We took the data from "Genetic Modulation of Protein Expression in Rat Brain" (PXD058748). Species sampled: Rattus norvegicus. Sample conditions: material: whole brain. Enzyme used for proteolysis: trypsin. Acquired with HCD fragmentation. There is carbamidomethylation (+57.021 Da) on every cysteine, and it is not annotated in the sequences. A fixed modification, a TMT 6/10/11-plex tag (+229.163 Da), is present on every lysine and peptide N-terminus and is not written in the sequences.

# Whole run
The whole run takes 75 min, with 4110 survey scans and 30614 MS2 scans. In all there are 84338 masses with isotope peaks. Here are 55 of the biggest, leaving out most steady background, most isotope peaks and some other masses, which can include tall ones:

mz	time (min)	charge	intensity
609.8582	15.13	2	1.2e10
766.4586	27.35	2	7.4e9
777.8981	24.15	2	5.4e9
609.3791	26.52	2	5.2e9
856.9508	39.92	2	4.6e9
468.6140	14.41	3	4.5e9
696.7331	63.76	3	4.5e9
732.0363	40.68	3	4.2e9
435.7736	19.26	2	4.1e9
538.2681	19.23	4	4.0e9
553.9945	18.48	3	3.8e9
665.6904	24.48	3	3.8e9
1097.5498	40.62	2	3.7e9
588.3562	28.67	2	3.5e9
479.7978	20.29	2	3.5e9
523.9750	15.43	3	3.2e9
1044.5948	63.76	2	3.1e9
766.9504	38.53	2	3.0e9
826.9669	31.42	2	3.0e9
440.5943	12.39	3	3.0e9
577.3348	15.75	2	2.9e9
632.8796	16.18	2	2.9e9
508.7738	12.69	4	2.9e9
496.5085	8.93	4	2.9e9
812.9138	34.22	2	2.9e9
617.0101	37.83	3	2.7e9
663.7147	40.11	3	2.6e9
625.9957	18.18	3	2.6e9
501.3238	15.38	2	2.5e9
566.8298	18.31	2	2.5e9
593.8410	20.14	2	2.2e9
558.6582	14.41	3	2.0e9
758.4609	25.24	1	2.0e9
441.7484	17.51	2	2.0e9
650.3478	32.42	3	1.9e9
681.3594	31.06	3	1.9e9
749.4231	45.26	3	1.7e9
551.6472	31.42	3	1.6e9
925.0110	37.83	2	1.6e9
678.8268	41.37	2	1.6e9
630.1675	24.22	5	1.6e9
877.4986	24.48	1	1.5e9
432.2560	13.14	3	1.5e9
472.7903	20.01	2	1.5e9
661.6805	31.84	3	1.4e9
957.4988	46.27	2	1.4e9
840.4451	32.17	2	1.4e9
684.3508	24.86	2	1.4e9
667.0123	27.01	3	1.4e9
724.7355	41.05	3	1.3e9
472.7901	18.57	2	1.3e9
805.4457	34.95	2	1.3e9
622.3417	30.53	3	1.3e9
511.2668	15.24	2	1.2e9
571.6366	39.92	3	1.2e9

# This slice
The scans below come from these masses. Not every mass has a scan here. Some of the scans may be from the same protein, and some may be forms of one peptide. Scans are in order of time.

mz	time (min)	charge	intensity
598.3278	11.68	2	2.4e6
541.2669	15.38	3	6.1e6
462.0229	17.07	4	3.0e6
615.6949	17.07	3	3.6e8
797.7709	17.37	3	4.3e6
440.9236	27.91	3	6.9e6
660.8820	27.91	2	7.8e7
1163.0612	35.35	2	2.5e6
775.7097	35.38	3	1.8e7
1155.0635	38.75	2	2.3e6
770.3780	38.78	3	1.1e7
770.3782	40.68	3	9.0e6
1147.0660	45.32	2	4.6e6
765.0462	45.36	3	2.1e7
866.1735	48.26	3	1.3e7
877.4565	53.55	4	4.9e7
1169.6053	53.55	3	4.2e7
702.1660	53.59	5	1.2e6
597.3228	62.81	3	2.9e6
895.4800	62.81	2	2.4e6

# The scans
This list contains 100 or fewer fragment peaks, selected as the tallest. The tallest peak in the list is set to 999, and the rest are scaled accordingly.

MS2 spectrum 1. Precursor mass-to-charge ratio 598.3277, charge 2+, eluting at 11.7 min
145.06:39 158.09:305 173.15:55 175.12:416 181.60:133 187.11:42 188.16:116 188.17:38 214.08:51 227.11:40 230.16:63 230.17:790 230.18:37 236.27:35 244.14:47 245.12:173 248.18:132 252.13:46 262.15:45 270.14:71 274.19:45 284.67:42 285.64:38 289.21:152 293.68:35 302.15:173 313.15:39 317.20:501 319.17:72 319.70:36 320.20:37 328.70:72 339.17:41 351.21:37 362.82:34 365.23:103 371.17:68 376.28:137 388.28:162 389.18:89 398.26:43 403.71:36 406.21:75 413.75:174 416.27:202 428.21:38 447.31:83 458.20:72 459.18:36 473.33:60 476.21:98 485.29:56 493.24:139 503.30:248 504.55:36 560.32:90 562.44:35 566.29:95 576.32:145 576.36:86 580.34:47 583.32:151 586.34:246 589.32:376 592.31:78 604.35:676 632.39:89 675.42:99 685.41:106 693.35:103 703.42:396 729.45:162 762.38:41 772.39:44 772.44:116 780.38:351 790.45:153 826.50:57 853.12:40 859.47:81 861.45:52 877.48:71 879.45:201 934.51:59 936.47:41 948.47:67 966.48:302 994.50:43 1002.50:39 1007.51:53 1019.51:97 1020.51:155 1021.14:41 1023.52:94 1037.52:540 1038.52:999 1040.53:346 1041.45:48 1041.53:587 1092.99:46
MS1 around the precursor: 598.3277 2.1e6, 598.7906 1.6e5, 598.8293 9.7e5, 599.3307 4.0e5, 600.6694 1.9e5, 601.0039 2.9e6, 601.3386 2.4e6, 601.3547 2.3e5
Putative peptide: SVSTVSSGSR (0.99)
Fragment ions: 145.06: int. SG, 158.09: y1-NH3, 175.12: y1, 187.11: int. VS, 230.17: whole tag, 244.14: y2-H2O, 245.12: y2-NH3, 262.15: y2, 289.21: a1, 302.15: y3-NH3, 317.20: b1, 319.17: y3, 388.28: a2, 389.18: y4-NH3, 398.26: b2-H2O, 406.21: y4, 416.27: b2, 476.21: y5-NH3, 485.29: b3-H2O, 493.24: y5, 503.30: b3, 576.36: a4, 586.34: b4-H2O, 589.32: precursor-H2O 2+, 592.31: y6, 604.35: b4, 675.42: a5, 685.41: b5-H2O, 693.35: y7, 703.42: b5, 762.38: y8-H2O, 772.44: b6-H2O, 780.38: y8, 790.45: b6, 859.47: b7-H2O, 861.45: y9-H2O, 877.48: b7, 879.45: y9, 934.51: b8

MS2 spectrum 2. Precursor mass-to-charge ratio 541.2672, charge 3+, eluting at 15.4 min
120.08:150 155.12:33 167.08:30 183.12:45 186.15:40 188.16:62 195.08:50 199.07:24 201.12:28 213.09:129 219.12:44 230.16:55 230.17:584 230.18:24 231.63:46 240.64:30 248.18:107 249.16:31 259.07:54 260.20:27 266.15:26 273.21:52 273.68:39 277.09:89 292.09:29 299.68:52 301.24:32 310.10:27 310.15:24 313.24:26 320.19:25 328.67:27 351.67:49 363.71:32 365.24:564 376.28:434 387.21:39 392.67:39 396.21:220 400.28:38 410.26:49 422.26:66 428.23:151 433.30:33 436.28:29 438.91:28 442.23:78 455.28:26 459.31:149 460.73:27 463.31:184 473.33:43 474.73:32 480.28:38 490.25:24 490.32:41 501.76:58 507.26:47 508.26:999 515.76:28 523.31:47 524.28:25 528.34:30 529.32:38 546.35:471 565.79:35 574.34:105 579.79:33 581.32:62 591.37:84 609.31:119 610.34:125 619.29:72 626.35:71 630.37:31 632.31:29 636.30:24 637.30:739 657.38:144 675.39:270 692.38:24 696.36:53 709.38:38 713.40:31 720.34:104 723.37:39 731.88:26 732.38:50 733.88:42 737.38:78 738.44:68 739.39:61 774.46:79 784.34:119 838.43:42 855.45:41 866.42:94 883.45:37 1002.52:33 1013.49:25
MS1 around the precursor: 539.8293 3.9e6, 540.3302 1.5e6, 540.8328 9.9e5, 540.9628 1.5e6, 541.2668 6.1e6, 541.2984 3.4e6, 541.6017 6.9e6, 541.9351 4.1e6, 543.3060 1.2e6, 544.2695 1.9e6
Putative peptide: YDEM(ox)VESM(ox)K (0.99)
Fragment ions: 230.17: whole tag, 365.24: a1, 376.28: y1, 459.31: y2-CH4SO, 490.25: b2-H2O, 508.26: b2, 523.31: y2, 546.35: y3-CH4SO, 609.31: a3, 610.34: y3, 619.29: b3-H2O, 637.30: b3, 675.39: y4-CH4SO, 720.34: b4-CH4SO, 739.39: y4, 774.46: y5-CH4SO, 784.34: b4

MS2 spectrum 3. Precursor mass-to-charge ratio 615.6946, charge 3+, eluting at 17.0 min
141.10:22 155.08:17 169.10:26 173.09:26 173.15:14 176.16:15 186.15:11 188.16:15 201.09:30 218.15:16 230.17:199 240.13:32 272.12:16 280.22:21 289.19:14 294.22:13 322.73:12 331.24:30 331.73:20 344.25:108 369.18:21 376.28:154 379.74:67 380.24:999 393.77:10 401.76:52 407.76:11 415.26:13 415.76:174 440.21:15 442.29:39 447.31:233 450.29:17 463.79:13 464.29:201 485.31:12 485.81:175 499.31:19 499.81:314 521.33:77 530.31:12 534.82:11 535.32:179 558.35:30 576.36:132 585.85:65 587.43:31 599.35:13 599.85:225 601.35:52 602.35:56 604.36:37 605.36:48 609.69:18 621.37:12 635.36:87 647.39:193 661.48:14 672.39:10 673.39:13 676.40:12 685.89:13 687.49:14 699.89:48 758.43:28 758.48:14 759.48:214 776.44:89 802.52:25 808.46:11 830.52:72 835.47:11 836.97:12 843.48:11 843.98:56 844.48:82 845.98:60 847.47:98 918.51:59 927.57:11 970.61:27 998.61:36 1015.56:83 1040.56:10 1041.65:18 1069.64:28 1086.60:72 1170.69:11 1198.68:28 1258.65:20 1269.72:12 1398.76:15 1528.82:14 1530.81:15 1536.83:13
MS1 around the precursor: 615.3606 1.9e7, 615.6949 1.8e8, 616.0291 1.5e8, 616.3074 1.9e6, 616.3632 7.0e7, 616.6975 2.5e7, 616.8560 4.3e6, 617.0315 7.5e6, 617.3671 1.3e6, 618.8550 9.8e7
Putative peptide: KGDAPAAEAEAK (0.99)
Fragment ions: 141.10: int. AP-CO, 169.10: int. AP, 173.09: int. AE-CO, 201.09: int. AE, 230.17: whole tag, 240.13: int. APA, 272.12: int. AAE, 294.22: b1 2+, 322.73: b2 2+, 369.18: int. PAAE, 376.28: y1, 380.24: b3 2+, 415.76: b4 2+, 440.21: int. PAAEA, 447.31: y2, 464.29: b5 2+, 499.81: b6 2+, 535.32: b7 2+, 558.35: y3-H2O, 576.36: y3, 587.43: b1, 599.85: b8 2+, 609.69: precursor-H2O 3+, 635.36: b9 2+, 647.39: y4, 699.89: b10 2+, 758.43: y5-H2O, 759.48: b3, 776.44: y5, 802.52: a4, 830.52: b4, 847.47: y6, 918.51: y7, 927.57: b5, 970.61: a6, 998.61: b6, 1015.56: y8, 1041.65: a7, 1069.64: b7, 1086.60: y9, 1170.69: a8, 1198.68: b8, 1258.65: y11, 1269.72: b9, 1398.76: b10

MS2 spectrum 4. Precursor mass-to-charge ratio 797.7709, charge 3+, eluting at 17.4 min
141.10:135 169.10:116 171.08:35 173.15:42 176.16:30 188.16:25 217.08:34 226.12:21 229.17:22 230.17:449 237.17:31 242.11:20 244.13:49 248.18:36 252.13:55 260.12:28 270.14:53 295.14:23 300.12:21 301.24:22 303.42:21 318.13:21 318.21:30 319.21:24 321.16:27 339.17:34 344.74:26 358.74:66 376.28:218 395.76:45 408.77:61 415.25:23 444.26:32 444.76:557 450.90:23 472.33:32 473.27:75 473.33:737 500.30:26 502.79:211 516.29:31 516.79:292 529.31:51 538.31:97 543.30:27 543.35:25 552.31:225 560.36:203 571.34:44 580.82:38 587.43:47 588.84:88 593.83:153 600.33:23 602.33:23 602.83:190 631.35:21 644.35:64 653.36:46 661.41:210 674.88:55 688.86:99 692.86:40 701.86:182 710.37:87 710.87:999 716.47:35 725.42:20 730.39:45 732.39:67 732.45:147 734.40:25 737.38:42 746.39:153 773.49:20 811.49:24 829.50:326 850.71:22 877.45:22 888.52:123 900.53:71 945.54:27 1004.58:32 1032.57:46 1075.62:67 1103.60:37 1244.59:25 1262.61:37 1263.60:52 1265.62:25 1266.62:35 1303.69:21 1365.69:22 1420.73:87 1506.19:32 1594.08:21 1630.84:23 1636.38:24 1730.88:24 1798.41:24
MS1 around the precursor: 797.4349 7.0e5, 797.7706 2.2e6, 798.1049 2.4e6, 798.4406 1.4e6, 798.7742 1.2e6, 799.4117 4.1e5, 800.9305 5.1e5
Putative peptide: KEGDGSATTDAAPATSPK (0.99)
Fragment ions: 141.10: int. AP-CO, 169.10: int. AP, 217.08: int. TD, 230.17: whole tag, 237.17: y2 2+, 242.11: int. SAT-H2O, 252.13: int. PAT-H2O, 260.12: int. SAT, 270.14: int. PAT, 300.12: int. TTD-H2O, 318.13: int. TTD, 358.74: b2 2+, 376.28: y1, 415.25: y6 2+, 444.76: b4 2+, 473.27: b5 2+, 473.33: y2, 516.79: b6 2+, 543.30: b7-H2O 2+, 552.31: b7 2+, 560.36: y3, 587.43: b1, 593.83: b8-H2O 2+, 602.83: b8 2+, 644.35: b9-H2O 2+, 653.36: b9 2+, 661.41: y4, 701.86: b10-H2O 2+, 710.87: b10 2+, 716.47: b2, 732.45: y5, 737.38: b11-H2O 2+, 746.39: b11 2+, 773.49: b3, 811.49: y6-H2O, 829.50: y6, 888.52: b4, 900.53: y7, 945.54: b5, 1004.58: a6, 1032.57: b6, 1075.62: a7, 1103.60: b7, 1420.73: b10

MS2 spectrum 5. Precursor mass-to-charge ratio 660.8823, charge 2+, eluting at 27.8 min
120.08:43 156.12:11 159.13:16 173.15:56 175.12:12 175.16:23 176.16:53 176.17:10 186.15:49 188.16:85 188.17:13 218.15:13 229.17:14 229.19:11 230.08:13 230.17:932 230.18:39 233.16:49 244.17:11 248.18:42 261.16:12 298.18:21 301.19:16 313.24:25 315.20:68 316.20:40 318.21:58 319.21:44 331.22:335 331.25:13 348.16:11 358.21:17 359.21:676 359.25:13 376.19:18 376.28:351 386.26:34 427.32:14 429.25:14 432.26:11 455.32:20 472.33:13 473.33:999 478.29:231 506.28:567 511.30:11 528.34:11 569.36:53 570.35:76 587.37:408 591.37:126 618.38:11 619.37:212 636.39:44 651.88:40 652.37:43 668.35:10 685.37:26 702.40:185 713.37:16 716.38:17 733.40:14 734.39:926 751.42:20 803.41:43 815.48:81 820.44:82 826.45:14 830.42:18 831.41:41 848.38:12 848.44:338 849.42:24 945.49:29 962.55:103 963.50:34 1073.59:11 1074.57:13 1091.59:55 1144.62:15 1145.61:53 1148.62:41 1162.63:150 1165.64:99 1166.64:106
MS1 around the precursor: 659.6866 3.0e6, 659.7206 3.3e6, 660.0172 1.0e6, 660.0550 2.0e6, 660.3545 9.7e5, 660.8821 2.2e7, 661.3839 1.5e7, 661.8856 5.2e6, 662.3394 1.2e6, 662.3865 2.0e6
Putative peptide: EFIDNPK (0.99)
Fragment ions: 120.08: imm(F), 230.08: int. DN, 230.17: whole tag, 233.16: int. FI-CO, 261.16: int. FI, 331.22: a1, 359.21: b1, 359.25: y1-NH3, 376.19: int. FID, 376.28: y1, 455.32: y2-H2O, 473.33: y2, 478.29: a2, 506.28: b2, 569.36: y3-H2O, 570.35: y3-NH3, 587.37: y3, 591.37: a3, 619.37: b3, 651.88: precursor-H2O 2+, 652.37: precursor-NH3 2+, 685.37: y4-NH3, 702.40: y4, 716.38: b4-H2O, 734.39: b4, 815.48: y5, 820.44: a5, 830.42: b5-H2O, 831.41: b5-NH3, 848.44: b5, 945.49: b6, 962.55: y6

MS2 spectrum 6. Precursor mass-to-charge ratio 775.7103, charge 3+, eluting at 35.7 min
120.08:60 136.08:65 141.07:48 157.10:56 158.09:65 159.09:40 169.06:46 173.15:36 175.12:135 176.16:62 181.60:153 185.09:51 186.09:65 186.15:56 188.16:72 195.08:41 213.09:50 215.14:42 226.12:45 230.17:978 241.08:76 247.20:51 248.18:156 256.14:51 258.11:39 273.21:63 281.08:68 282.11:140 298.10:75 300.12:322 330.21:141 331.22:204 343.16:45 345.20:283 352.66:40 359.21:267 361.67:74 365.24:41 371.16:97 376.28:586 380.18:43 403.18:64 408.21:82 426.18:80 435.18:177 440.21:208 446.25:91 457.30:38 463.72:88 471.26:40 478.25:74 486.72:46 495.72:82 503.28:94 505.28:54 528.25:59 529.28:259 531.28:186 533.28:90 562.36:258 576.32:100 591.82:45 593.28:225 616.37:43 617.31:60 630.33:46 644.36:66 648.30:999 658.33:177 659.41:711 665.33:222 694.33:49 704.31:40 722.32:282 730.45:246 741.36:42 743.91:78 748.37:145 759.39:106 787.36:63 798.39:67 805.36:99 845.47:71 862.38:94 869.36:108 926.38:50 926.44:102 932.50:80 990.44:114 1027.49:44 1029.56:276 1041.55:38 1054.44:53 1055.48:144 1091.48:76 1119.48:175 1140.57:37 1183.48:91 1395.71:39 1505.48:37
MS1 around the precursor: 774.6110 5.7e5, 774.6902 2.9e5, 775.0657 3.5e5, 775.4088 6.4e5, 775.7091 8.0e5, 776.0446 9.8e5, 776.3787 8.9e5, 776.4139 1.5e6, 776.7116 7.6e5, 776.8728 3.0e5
Putative peptide: TM(ox)DEM(ox)GQEIPSDAPWK (0.99)
Fragment ions: 159.09: imm(W), 230.17: whole tag, 282.11: int. PSD-H2O, 300.12: int. PSD, 330.21: y3 2+, 331.22: b1, 371.16: int. PSDA, 376.28: y1, 478.25: b2, 529.28: b3-CH4SO, 562.36: y2, 593.28: b3, 658.33: b4-CH4SO, 659.41: y3, 694.33: a4, 704.31: b4-H2O, 722.32: b4, 730.45: y4, 805.36: b5-CH4SO, 845.47: y5, 862.38: b6-CH4SO, 869.36: b5, 926.38: b6, 932.50: y6, 990.44: b7-CH4SO, 1029.56: y7, 1054.44: b7, 1119.48: b8-CH4SO, 1183.48: b8

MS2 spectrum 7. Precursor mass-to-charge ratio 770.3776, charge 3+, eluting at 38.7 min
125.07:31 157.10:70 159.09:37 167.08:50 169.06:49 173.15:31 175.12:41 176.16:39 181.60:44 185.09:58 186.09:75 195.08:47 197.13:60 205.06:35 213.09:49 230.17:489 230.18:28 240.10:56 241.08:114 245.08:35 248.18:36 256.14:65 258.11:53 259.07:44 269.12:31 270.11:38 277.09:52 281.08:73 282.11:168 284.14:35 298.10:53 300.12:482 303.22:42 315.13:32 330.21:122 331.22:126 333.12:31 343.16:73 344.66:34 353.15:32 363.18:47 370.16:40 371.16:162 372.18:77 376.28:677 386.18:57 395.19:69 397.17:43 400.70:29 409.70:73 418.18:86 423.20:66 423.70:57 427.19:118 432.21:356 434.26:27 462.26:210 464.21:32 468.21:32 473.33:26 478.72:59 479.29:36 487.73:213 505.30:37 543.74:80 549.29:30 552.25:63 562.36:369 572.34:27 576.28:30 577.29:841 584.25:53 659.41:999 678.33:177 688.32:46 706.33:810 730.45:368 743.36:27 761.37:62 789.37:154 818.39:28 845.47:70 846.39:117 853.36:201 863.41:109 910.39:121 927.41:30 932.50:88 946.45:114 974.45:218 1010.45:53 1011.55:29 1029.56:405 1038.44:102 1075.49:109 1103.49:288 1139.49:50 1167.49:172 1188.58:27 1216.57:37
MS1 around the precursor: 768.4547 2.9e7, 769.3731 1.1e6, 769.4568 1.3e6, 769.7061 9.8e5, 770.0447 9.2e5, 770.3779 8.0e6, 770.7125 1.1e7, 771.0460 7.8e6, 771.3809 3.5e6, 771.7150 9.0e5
Against scan 6, the neutral mass is about 16.00 Da lighter. The peaks in common include scan 6's y1, y2, y3, y3 2+, y4, y5, y6 and y7. Moved by the same mass: scan 6's b2 to 462.26, b3 to 577.29, b4 to 706.33, b5 to 853.36, b6 to 910.39.
Putative peptide: TMDEM(ox)GQEIPSDAPWK (0.99)
Fragment ions: 157.10: int. PS-CO, 159.09: imm(W), 167.08: int. PS-H2O, 185.09: int. PS, 186.09: int. GQ, 205.06: int. M(ox)G, 230.17: whole tag, 240.10: int. QE-H2O, 245.08: int. DE, 256.14: int. PW-CO, 258.11: int. QE, 259.07: int. EM(ox)-H2O, 277.09: int. EM(ox), 282.11: int. PSD-H2O, 284.14: int. PW, 300.12: int. PSD, 303.22: a1, 315.13: int. GQE, 330.21: y3 2+, 331.22: b1, 333.12: int. M(ox)GQ, 371.16: int. PSDA, 376.28: y1, 434.26: a2, 462.26: b2, 468.21: int. PSDAP, 549.29: a3, 562.36: y2, 577.29: b3, 659.41: y3, 678.33: a4, 688.32: b4-H2O, 706.33: b4, 730.45: y4, 789.37: b5-CH4SO, 845.47: y5, 846.39: b6-CH4SO, 853.36: b5, 910.39: b6, 932.50: y6, 974.45: b7-CH4SO, 1010.45: a7, 1011.55: y7-H2O, 1029.56: y7, 1038.44: b7, 1103.49: b8-CH4SO, 1139.49: a8, 1167.49: b8, 1216.57: b9-CH4SO

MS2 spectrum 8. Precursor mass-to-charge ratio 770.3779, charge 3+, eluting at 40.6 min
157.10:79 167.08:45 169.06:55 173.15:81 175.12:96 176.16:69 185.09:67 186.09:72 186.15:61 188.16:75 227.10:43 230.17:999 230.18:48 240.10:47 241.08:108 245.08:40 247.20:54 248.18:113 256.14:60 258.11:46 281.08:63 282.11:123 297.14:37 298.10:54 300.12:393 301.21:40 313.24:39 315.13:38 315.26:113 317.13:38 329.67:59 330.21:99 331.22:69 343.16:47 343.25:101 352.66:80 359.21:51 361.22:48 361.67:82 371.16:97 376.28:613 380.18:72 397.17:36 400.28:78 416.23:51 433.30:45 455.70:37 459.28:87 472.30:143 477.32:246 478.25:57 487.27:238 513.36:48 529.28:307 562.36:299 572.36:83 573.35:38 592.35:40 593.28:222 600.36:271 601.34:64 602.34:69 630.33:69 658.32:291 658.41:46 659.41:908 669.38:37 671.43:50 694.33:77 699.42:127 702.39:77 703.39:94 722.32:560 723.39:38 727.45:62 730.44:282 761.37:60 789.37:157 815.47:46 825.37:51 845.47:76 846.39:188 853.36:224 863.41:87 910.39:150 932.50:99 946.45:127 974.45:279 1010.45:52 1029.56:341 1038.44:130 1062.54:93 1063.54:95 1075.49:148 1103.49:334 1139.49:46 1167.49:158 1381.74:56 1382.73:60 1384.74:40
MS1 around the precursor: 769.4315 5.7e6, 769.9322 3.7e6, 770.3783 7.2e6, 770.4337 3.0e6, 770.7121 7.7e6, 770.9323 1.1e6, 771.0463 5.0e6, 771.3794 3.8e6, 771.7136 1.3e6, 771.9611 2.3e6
Same precursor as scan 7, but 2 min later. A modification may sit on another residue here, which would move the fragments between the two sites. The peaks in common include scan 7's y1, y2, y3, y3 2+, y4, y5, y6 and y7.
Putative peptide: TM(ox)DEMGQEIPSDAPWK (0.99)
Fragment ions: 230.17: whole tag, 282.11: int. PSD-H2O, 300.12: int. PSD, 315.13: int. GQE, 317.13: int. MGQ, 330.21: y3 2+, 331.22: b1, 371.16: int. PSDA, 376.28: y1, 478.25: b2, 529.28: b3-CH4SO, 562.36: y2, 593.28: b3, 658.32: b4-CH4SO, 659.41: y3, 694.33: a4, 722.32: b4, 730.44: y4, 789.37: b5-CH4SO, 825.37: a5, 845.47: y5, 846.39: b6-CH4SO, 853.36: b5, 910.39: b6, 932.50: y6, 974.45: b7-CH4SO, 1010.45: a7, 1029.56: y7, 1038.44: b7, 1103.49: b8-CH4SO, 1139.49: a8, 1167.49: b8, 1381.74: y10-H2O, 1382.73: y10-H2O M+1

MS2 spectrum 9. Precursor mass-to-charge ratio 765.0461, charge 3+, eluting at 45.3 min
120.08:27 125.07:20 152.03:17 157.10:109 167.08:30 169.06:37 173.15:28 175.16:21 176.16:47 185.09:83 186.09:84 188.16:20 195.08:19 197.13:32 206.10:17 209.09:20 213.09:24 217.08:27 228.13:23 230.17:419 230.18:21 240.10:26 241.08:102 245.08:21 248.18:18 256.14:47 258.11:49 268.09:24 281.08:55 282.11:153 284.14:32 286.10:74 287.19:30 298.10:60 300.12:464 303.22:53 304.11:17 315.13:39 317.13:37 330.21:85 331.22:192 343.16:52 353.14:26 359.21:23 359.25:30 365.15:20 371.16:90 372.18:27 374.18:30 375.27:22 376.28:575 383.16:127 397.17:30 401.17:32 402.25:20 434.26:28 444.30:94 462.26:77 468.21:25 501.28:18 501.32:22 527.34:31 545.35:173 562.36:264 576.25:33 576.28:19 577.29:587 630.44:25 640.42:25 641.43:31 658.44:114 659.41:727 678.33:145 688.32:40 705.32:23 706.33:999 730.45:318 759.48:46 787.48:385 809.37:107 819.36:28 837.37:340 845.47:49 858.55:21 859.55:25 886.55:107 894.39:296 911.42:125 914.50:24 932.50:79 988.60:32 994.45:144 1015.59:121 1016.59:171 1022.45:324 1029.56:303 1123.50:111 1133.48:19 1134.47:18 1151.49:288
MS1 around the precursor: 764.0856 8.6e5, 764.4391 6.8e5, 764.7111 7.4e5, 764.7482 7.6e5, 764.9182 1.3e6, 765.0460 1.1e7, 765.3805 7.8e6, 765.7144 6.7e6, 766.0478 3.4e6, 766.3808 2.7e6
Against scan 7, this peptide measures about 15.99 Da lighter. Shared peaks include that scan's y1, y2, y3, y3 2+, y4, y5, y6 and y7. Moved by the same mass: that scan's b5 to 837.37, b6 to 894.39, b7 to 1022.45, b8 to 1151.49.
Putative peptide: TMDEMGQEIPSDAPWK (0.99)
Fragment ions: 157.10: int. PS-CO, 167.08: int. PS-H2O, 185.09: int. PS, 186.09: int. GQ, 217.08: int. DE-CO, 230.17: whole tag, 240.10: int. QE-H2O, 245.08: int. DE, 256.14: int. PW-CO, 258.11: int. QE, 282.11: int. PSD-H2O, 284.14: int. PW, 300.12: int. PSD, 303.22: a1, 315.13: int. GQE, 317.13: int. MGQ, 330.21: y3 2+, 331.22: b1, 359.25: y1-NH3, 371.16: int. PSDA, 376.28: y1, 434.26: a2, 462.26: b2, 468.21: int. PSDAP, 562.36: y2, 577.29: b3, 659.41: y3, 678.33: a4, 688.32: b4-H2O, 706.33: b4, 730.45: y4, 809.37: a5, 819.36: b5-H2O, 837.37: b5, 845.47: y5, 894.39: b6, 914.50: y6-H2O, 932.50: y6, 994.45: a7, 1022.45: b7, 1029.56: y7, 1123.50: a8, 1133.48: b8-H2O, 1134.47: b8-NH3, 1151.49: b8

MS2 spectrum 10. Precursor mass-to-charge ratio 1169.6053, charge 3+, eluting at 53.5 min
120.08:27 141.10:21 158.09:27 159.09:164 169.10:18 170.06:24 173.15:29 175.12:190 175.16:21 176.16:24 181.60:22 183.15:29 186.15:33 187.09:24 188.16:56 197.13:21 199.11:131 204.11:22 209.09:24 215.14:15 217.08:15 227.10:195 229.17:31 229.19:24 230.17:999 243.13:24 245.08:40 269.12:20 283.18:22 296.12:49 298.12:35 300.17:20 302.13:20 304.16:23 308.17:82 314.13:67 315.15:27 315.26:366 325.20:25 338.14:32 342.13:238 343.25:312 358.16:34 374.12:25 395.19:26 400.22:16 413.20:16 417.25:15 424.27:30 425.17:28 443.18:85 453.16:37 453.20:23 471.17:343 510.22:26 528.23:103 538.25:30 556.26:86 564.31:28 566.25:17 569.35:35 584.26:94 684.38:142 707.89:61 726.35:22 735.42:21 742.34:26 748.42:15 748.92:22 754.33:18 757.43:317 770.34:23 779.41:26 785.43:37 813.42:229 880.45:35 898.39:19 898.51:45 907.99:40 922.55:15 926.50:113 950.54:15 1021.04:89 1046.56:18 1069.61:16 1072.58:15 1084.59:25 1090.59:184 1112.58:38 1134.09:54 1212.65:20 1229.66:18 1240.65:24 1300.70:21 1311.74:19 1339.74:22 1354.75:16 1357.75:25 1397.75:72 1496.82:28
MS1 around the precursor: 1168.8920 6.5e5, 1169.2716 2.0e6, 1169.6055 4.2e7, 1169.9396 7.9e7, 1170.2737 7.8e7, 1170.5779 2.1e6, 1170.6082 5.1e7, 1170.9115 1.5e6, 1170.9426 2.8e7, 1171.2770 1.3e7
Putative peptide: IPEDEIWQPEPESVDVPARPITNTFLER (0.99)
Fragment ions: 120.08: imm(F), 141.10: int. PA-CO, 158.09: y1-NH3, 159.09: imm(W), 169.10: int. PA, 175.12: y1, 197.13: int. VP, 199.11: int. PE-CO, 209.09: int. PE-H2O, 215.14: int. IT, 217.08: int. ES, 227.10: int. PE, 230.17: whole tag, 243.13: int. EI, 245.08: int. ED, 296.12: int. PES-H2O, 300.17: int. IW, 302.13: int. SVD, 304.16: y2, 314.13: int. PES, 315.15: int. WQ, 315.26: a1, 325.20: int. PAR, 342.13: int. PED, 343.25: b1, 358.16: int. DEI, 374.12: int. EDE, 400.22: y3-NH3, 413.20: int. PESV, 417.25: y3, 424.27: int. VPAR, 443.18: int. EPES, 453.20: int. PEPE, 471.17: int. PEDE, 528.23: int. PESVD, 564.31: y4, 569.35: b3, 584.26: int. PEDEI, 684.38: b4, 707.89: y12 2+, 748.42: y13-H2O 2+, 748.92: y13-NH3 2+, 757.43: y13 2+, 770.34: int. PEDEIW, 779.41: y6, 785.43: a5, 813.42: b5, 880.45: y7, 898.51: a6, 907.99: y16 2+, 926.50: b6, 1021.04: y18 2+, 1072.58: y9-H2O, 1084.59: a7, 1090.59: y9, 1112.58: b7, 1134.09: y20 2+, 1212.65: a8, 1229.66: y10-NH3, 1240.65: b8, 1300.70: y11-NH3, 1397.75: y12-NH3, 1496.82: y13-NH3

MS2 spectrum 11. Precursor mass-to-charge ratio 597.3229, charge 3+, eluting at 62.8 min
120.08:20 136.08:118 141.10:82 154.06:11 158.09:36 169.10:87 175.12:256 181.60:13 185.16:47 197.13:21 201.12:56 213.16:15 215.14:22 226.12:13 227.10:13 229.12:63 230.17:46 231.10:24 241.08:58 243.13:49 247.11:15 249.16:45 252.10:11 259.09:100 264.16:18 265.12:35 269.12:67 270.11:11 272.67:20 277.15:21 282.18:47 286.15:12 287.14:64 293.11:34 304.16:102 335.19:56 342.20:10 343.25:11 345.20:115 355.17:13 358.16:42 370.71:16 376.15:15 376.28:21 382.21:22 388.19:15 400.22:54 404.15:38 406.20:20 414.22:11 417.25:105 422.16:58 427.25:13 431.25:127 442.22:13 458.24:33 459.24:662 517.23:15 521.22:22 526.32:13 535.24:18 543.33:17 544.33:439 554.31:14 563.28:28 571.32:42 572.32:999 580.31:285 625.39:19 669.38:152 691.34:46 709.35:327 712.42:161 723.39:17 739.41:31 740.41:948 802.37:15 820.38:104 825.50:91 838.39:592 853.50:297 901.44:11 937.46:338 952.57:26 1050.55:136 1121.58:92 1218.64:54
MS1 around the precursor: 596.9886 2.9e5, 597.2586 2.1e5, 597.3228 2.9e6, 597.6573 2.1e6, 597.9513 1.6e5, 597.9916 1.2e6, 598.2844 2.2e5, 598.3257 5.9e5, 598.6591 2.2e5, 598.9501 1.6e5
Putative peptide: DNIPALVEEYLER (0.99)
Fragment ions: 136.08: imm(Y), 141.10: int. PA-CO, 158.09: y1-NH3, 169.10: int. PA, 175.12: y1, 185.16: int. LV-CO, 201.12: int. VE-CO, 213.16: int. LV, 215.14: int. LE-CO, 229.12: int. VE, 230.17: whole tag, 231.10: int. EE-CO, 241.08: int. EE-H2O, 243.13: int. LE, 249.16: int. YL-CO, 259.09: int. EE, 265.12: int. EY-CO, 277.15: int. YL, 282.18: int. IPA, 286.15: y2-H2O, 287.14: y2-NH3, 293.11: int. EY, 304.16: y2, 342.20: int. LVE, 345.20: b1, 358.16: int. VEE, 388.19: int. EYL-H2O, 400.22: y3-NH3, 404.15: int. EEY-H2O, 406.20: int. EYL, 417.25: y3, 422.16: int. EEY, 431.25: a2, 442.22: b2-NH3, 459.24: b2, 521.22: int. VEEY, 535.24: int. EEYL, 544.33: a3, 554.31: b3-H2O, 563.28: y4-NH3, 572.32: b3, 580.31: y4, 669.38: b4, 691.34: y5-H2O, 709.35: y5, 712.42: a5, 723.39: y12 2+, 740.41: b5, 820.38: y6-H2O, 825.50: a6, 838.39: y6, 853.50: b6, 937.46: y7, 952.57: b7, 1050.55: y8, 1121.58: y9, 1218.64: y10

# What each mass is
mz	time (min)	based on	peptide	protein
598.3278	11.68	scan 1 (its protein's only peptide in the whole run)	SVSTVSSGSR	Spry2 (rests on one peptide)
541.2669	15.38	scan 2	YDEM(ox)VESM(ox)K	Ywhae
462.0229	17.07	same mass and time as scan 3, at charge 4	KGDAPAAEAEAK	Gap43
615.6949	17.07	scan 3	KGDAPAAEAEAK	Gap43
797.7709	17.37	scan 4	KEGDGSATTDAAPATSPK	Gap43
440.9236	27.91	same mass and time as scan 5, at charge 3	EFIDNPK	Bcs1l
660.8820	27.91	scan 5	EFIDNPK	Bcs1l
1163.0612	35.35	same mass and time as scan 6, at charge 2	TM(ox)DEM(ox)GQEIPSDAPWK	Maob
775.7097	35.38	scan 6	TM(ox)DEM(ox)GQEIPSDAPWK	Maob
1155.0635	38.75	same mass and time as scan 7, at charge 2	TMDEM(ox)GQEIPSDAPWK	Maob
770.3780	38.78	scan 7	TMDEM(ox)GQEIPSDAPWK	Maob
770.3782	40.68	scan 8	TM(ox)DEMGQEIPSDAPWK	Maob
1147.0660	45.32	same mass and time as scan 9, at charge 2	TMDEMGQEIPSDAPWK	Maob
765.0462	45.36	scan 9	TMDEMGQEIPSDAPWK	Maob
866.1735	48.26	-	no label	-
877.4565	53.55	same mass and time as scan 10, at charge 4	IPEDEIWQPEPESVDVPARPITNTFLER	Maob
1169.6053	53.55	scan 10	IPEDEIWQPEPESVDVPARPITNTFLER	Maob
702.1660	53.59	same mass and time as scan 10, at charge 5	IPEDEIWQPEPESVDVPARPITNTFLER	Maob
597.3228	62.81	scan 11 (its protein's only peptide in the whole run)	DNIPALVEEYLER	Ascc2 (rests on one peptide)
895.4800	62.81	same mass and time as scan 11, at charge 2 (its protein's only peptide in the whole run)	DNIPALVEEYLER	Ascc2 (rests on one peptide)

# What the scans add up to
- Scans 3 and 4: 2 peptides of Neuromodulin (Gap43, P07936). These scans cover residues 56-67 and 81-98 of its 226 residues.
- Scans 6, 7, 8, 9 and 10: 2 peptides of Amine oxidase [flavin-containing] B (Maob, P19643). These scans cover residues 121-136 and 457-484 of its 520 residues.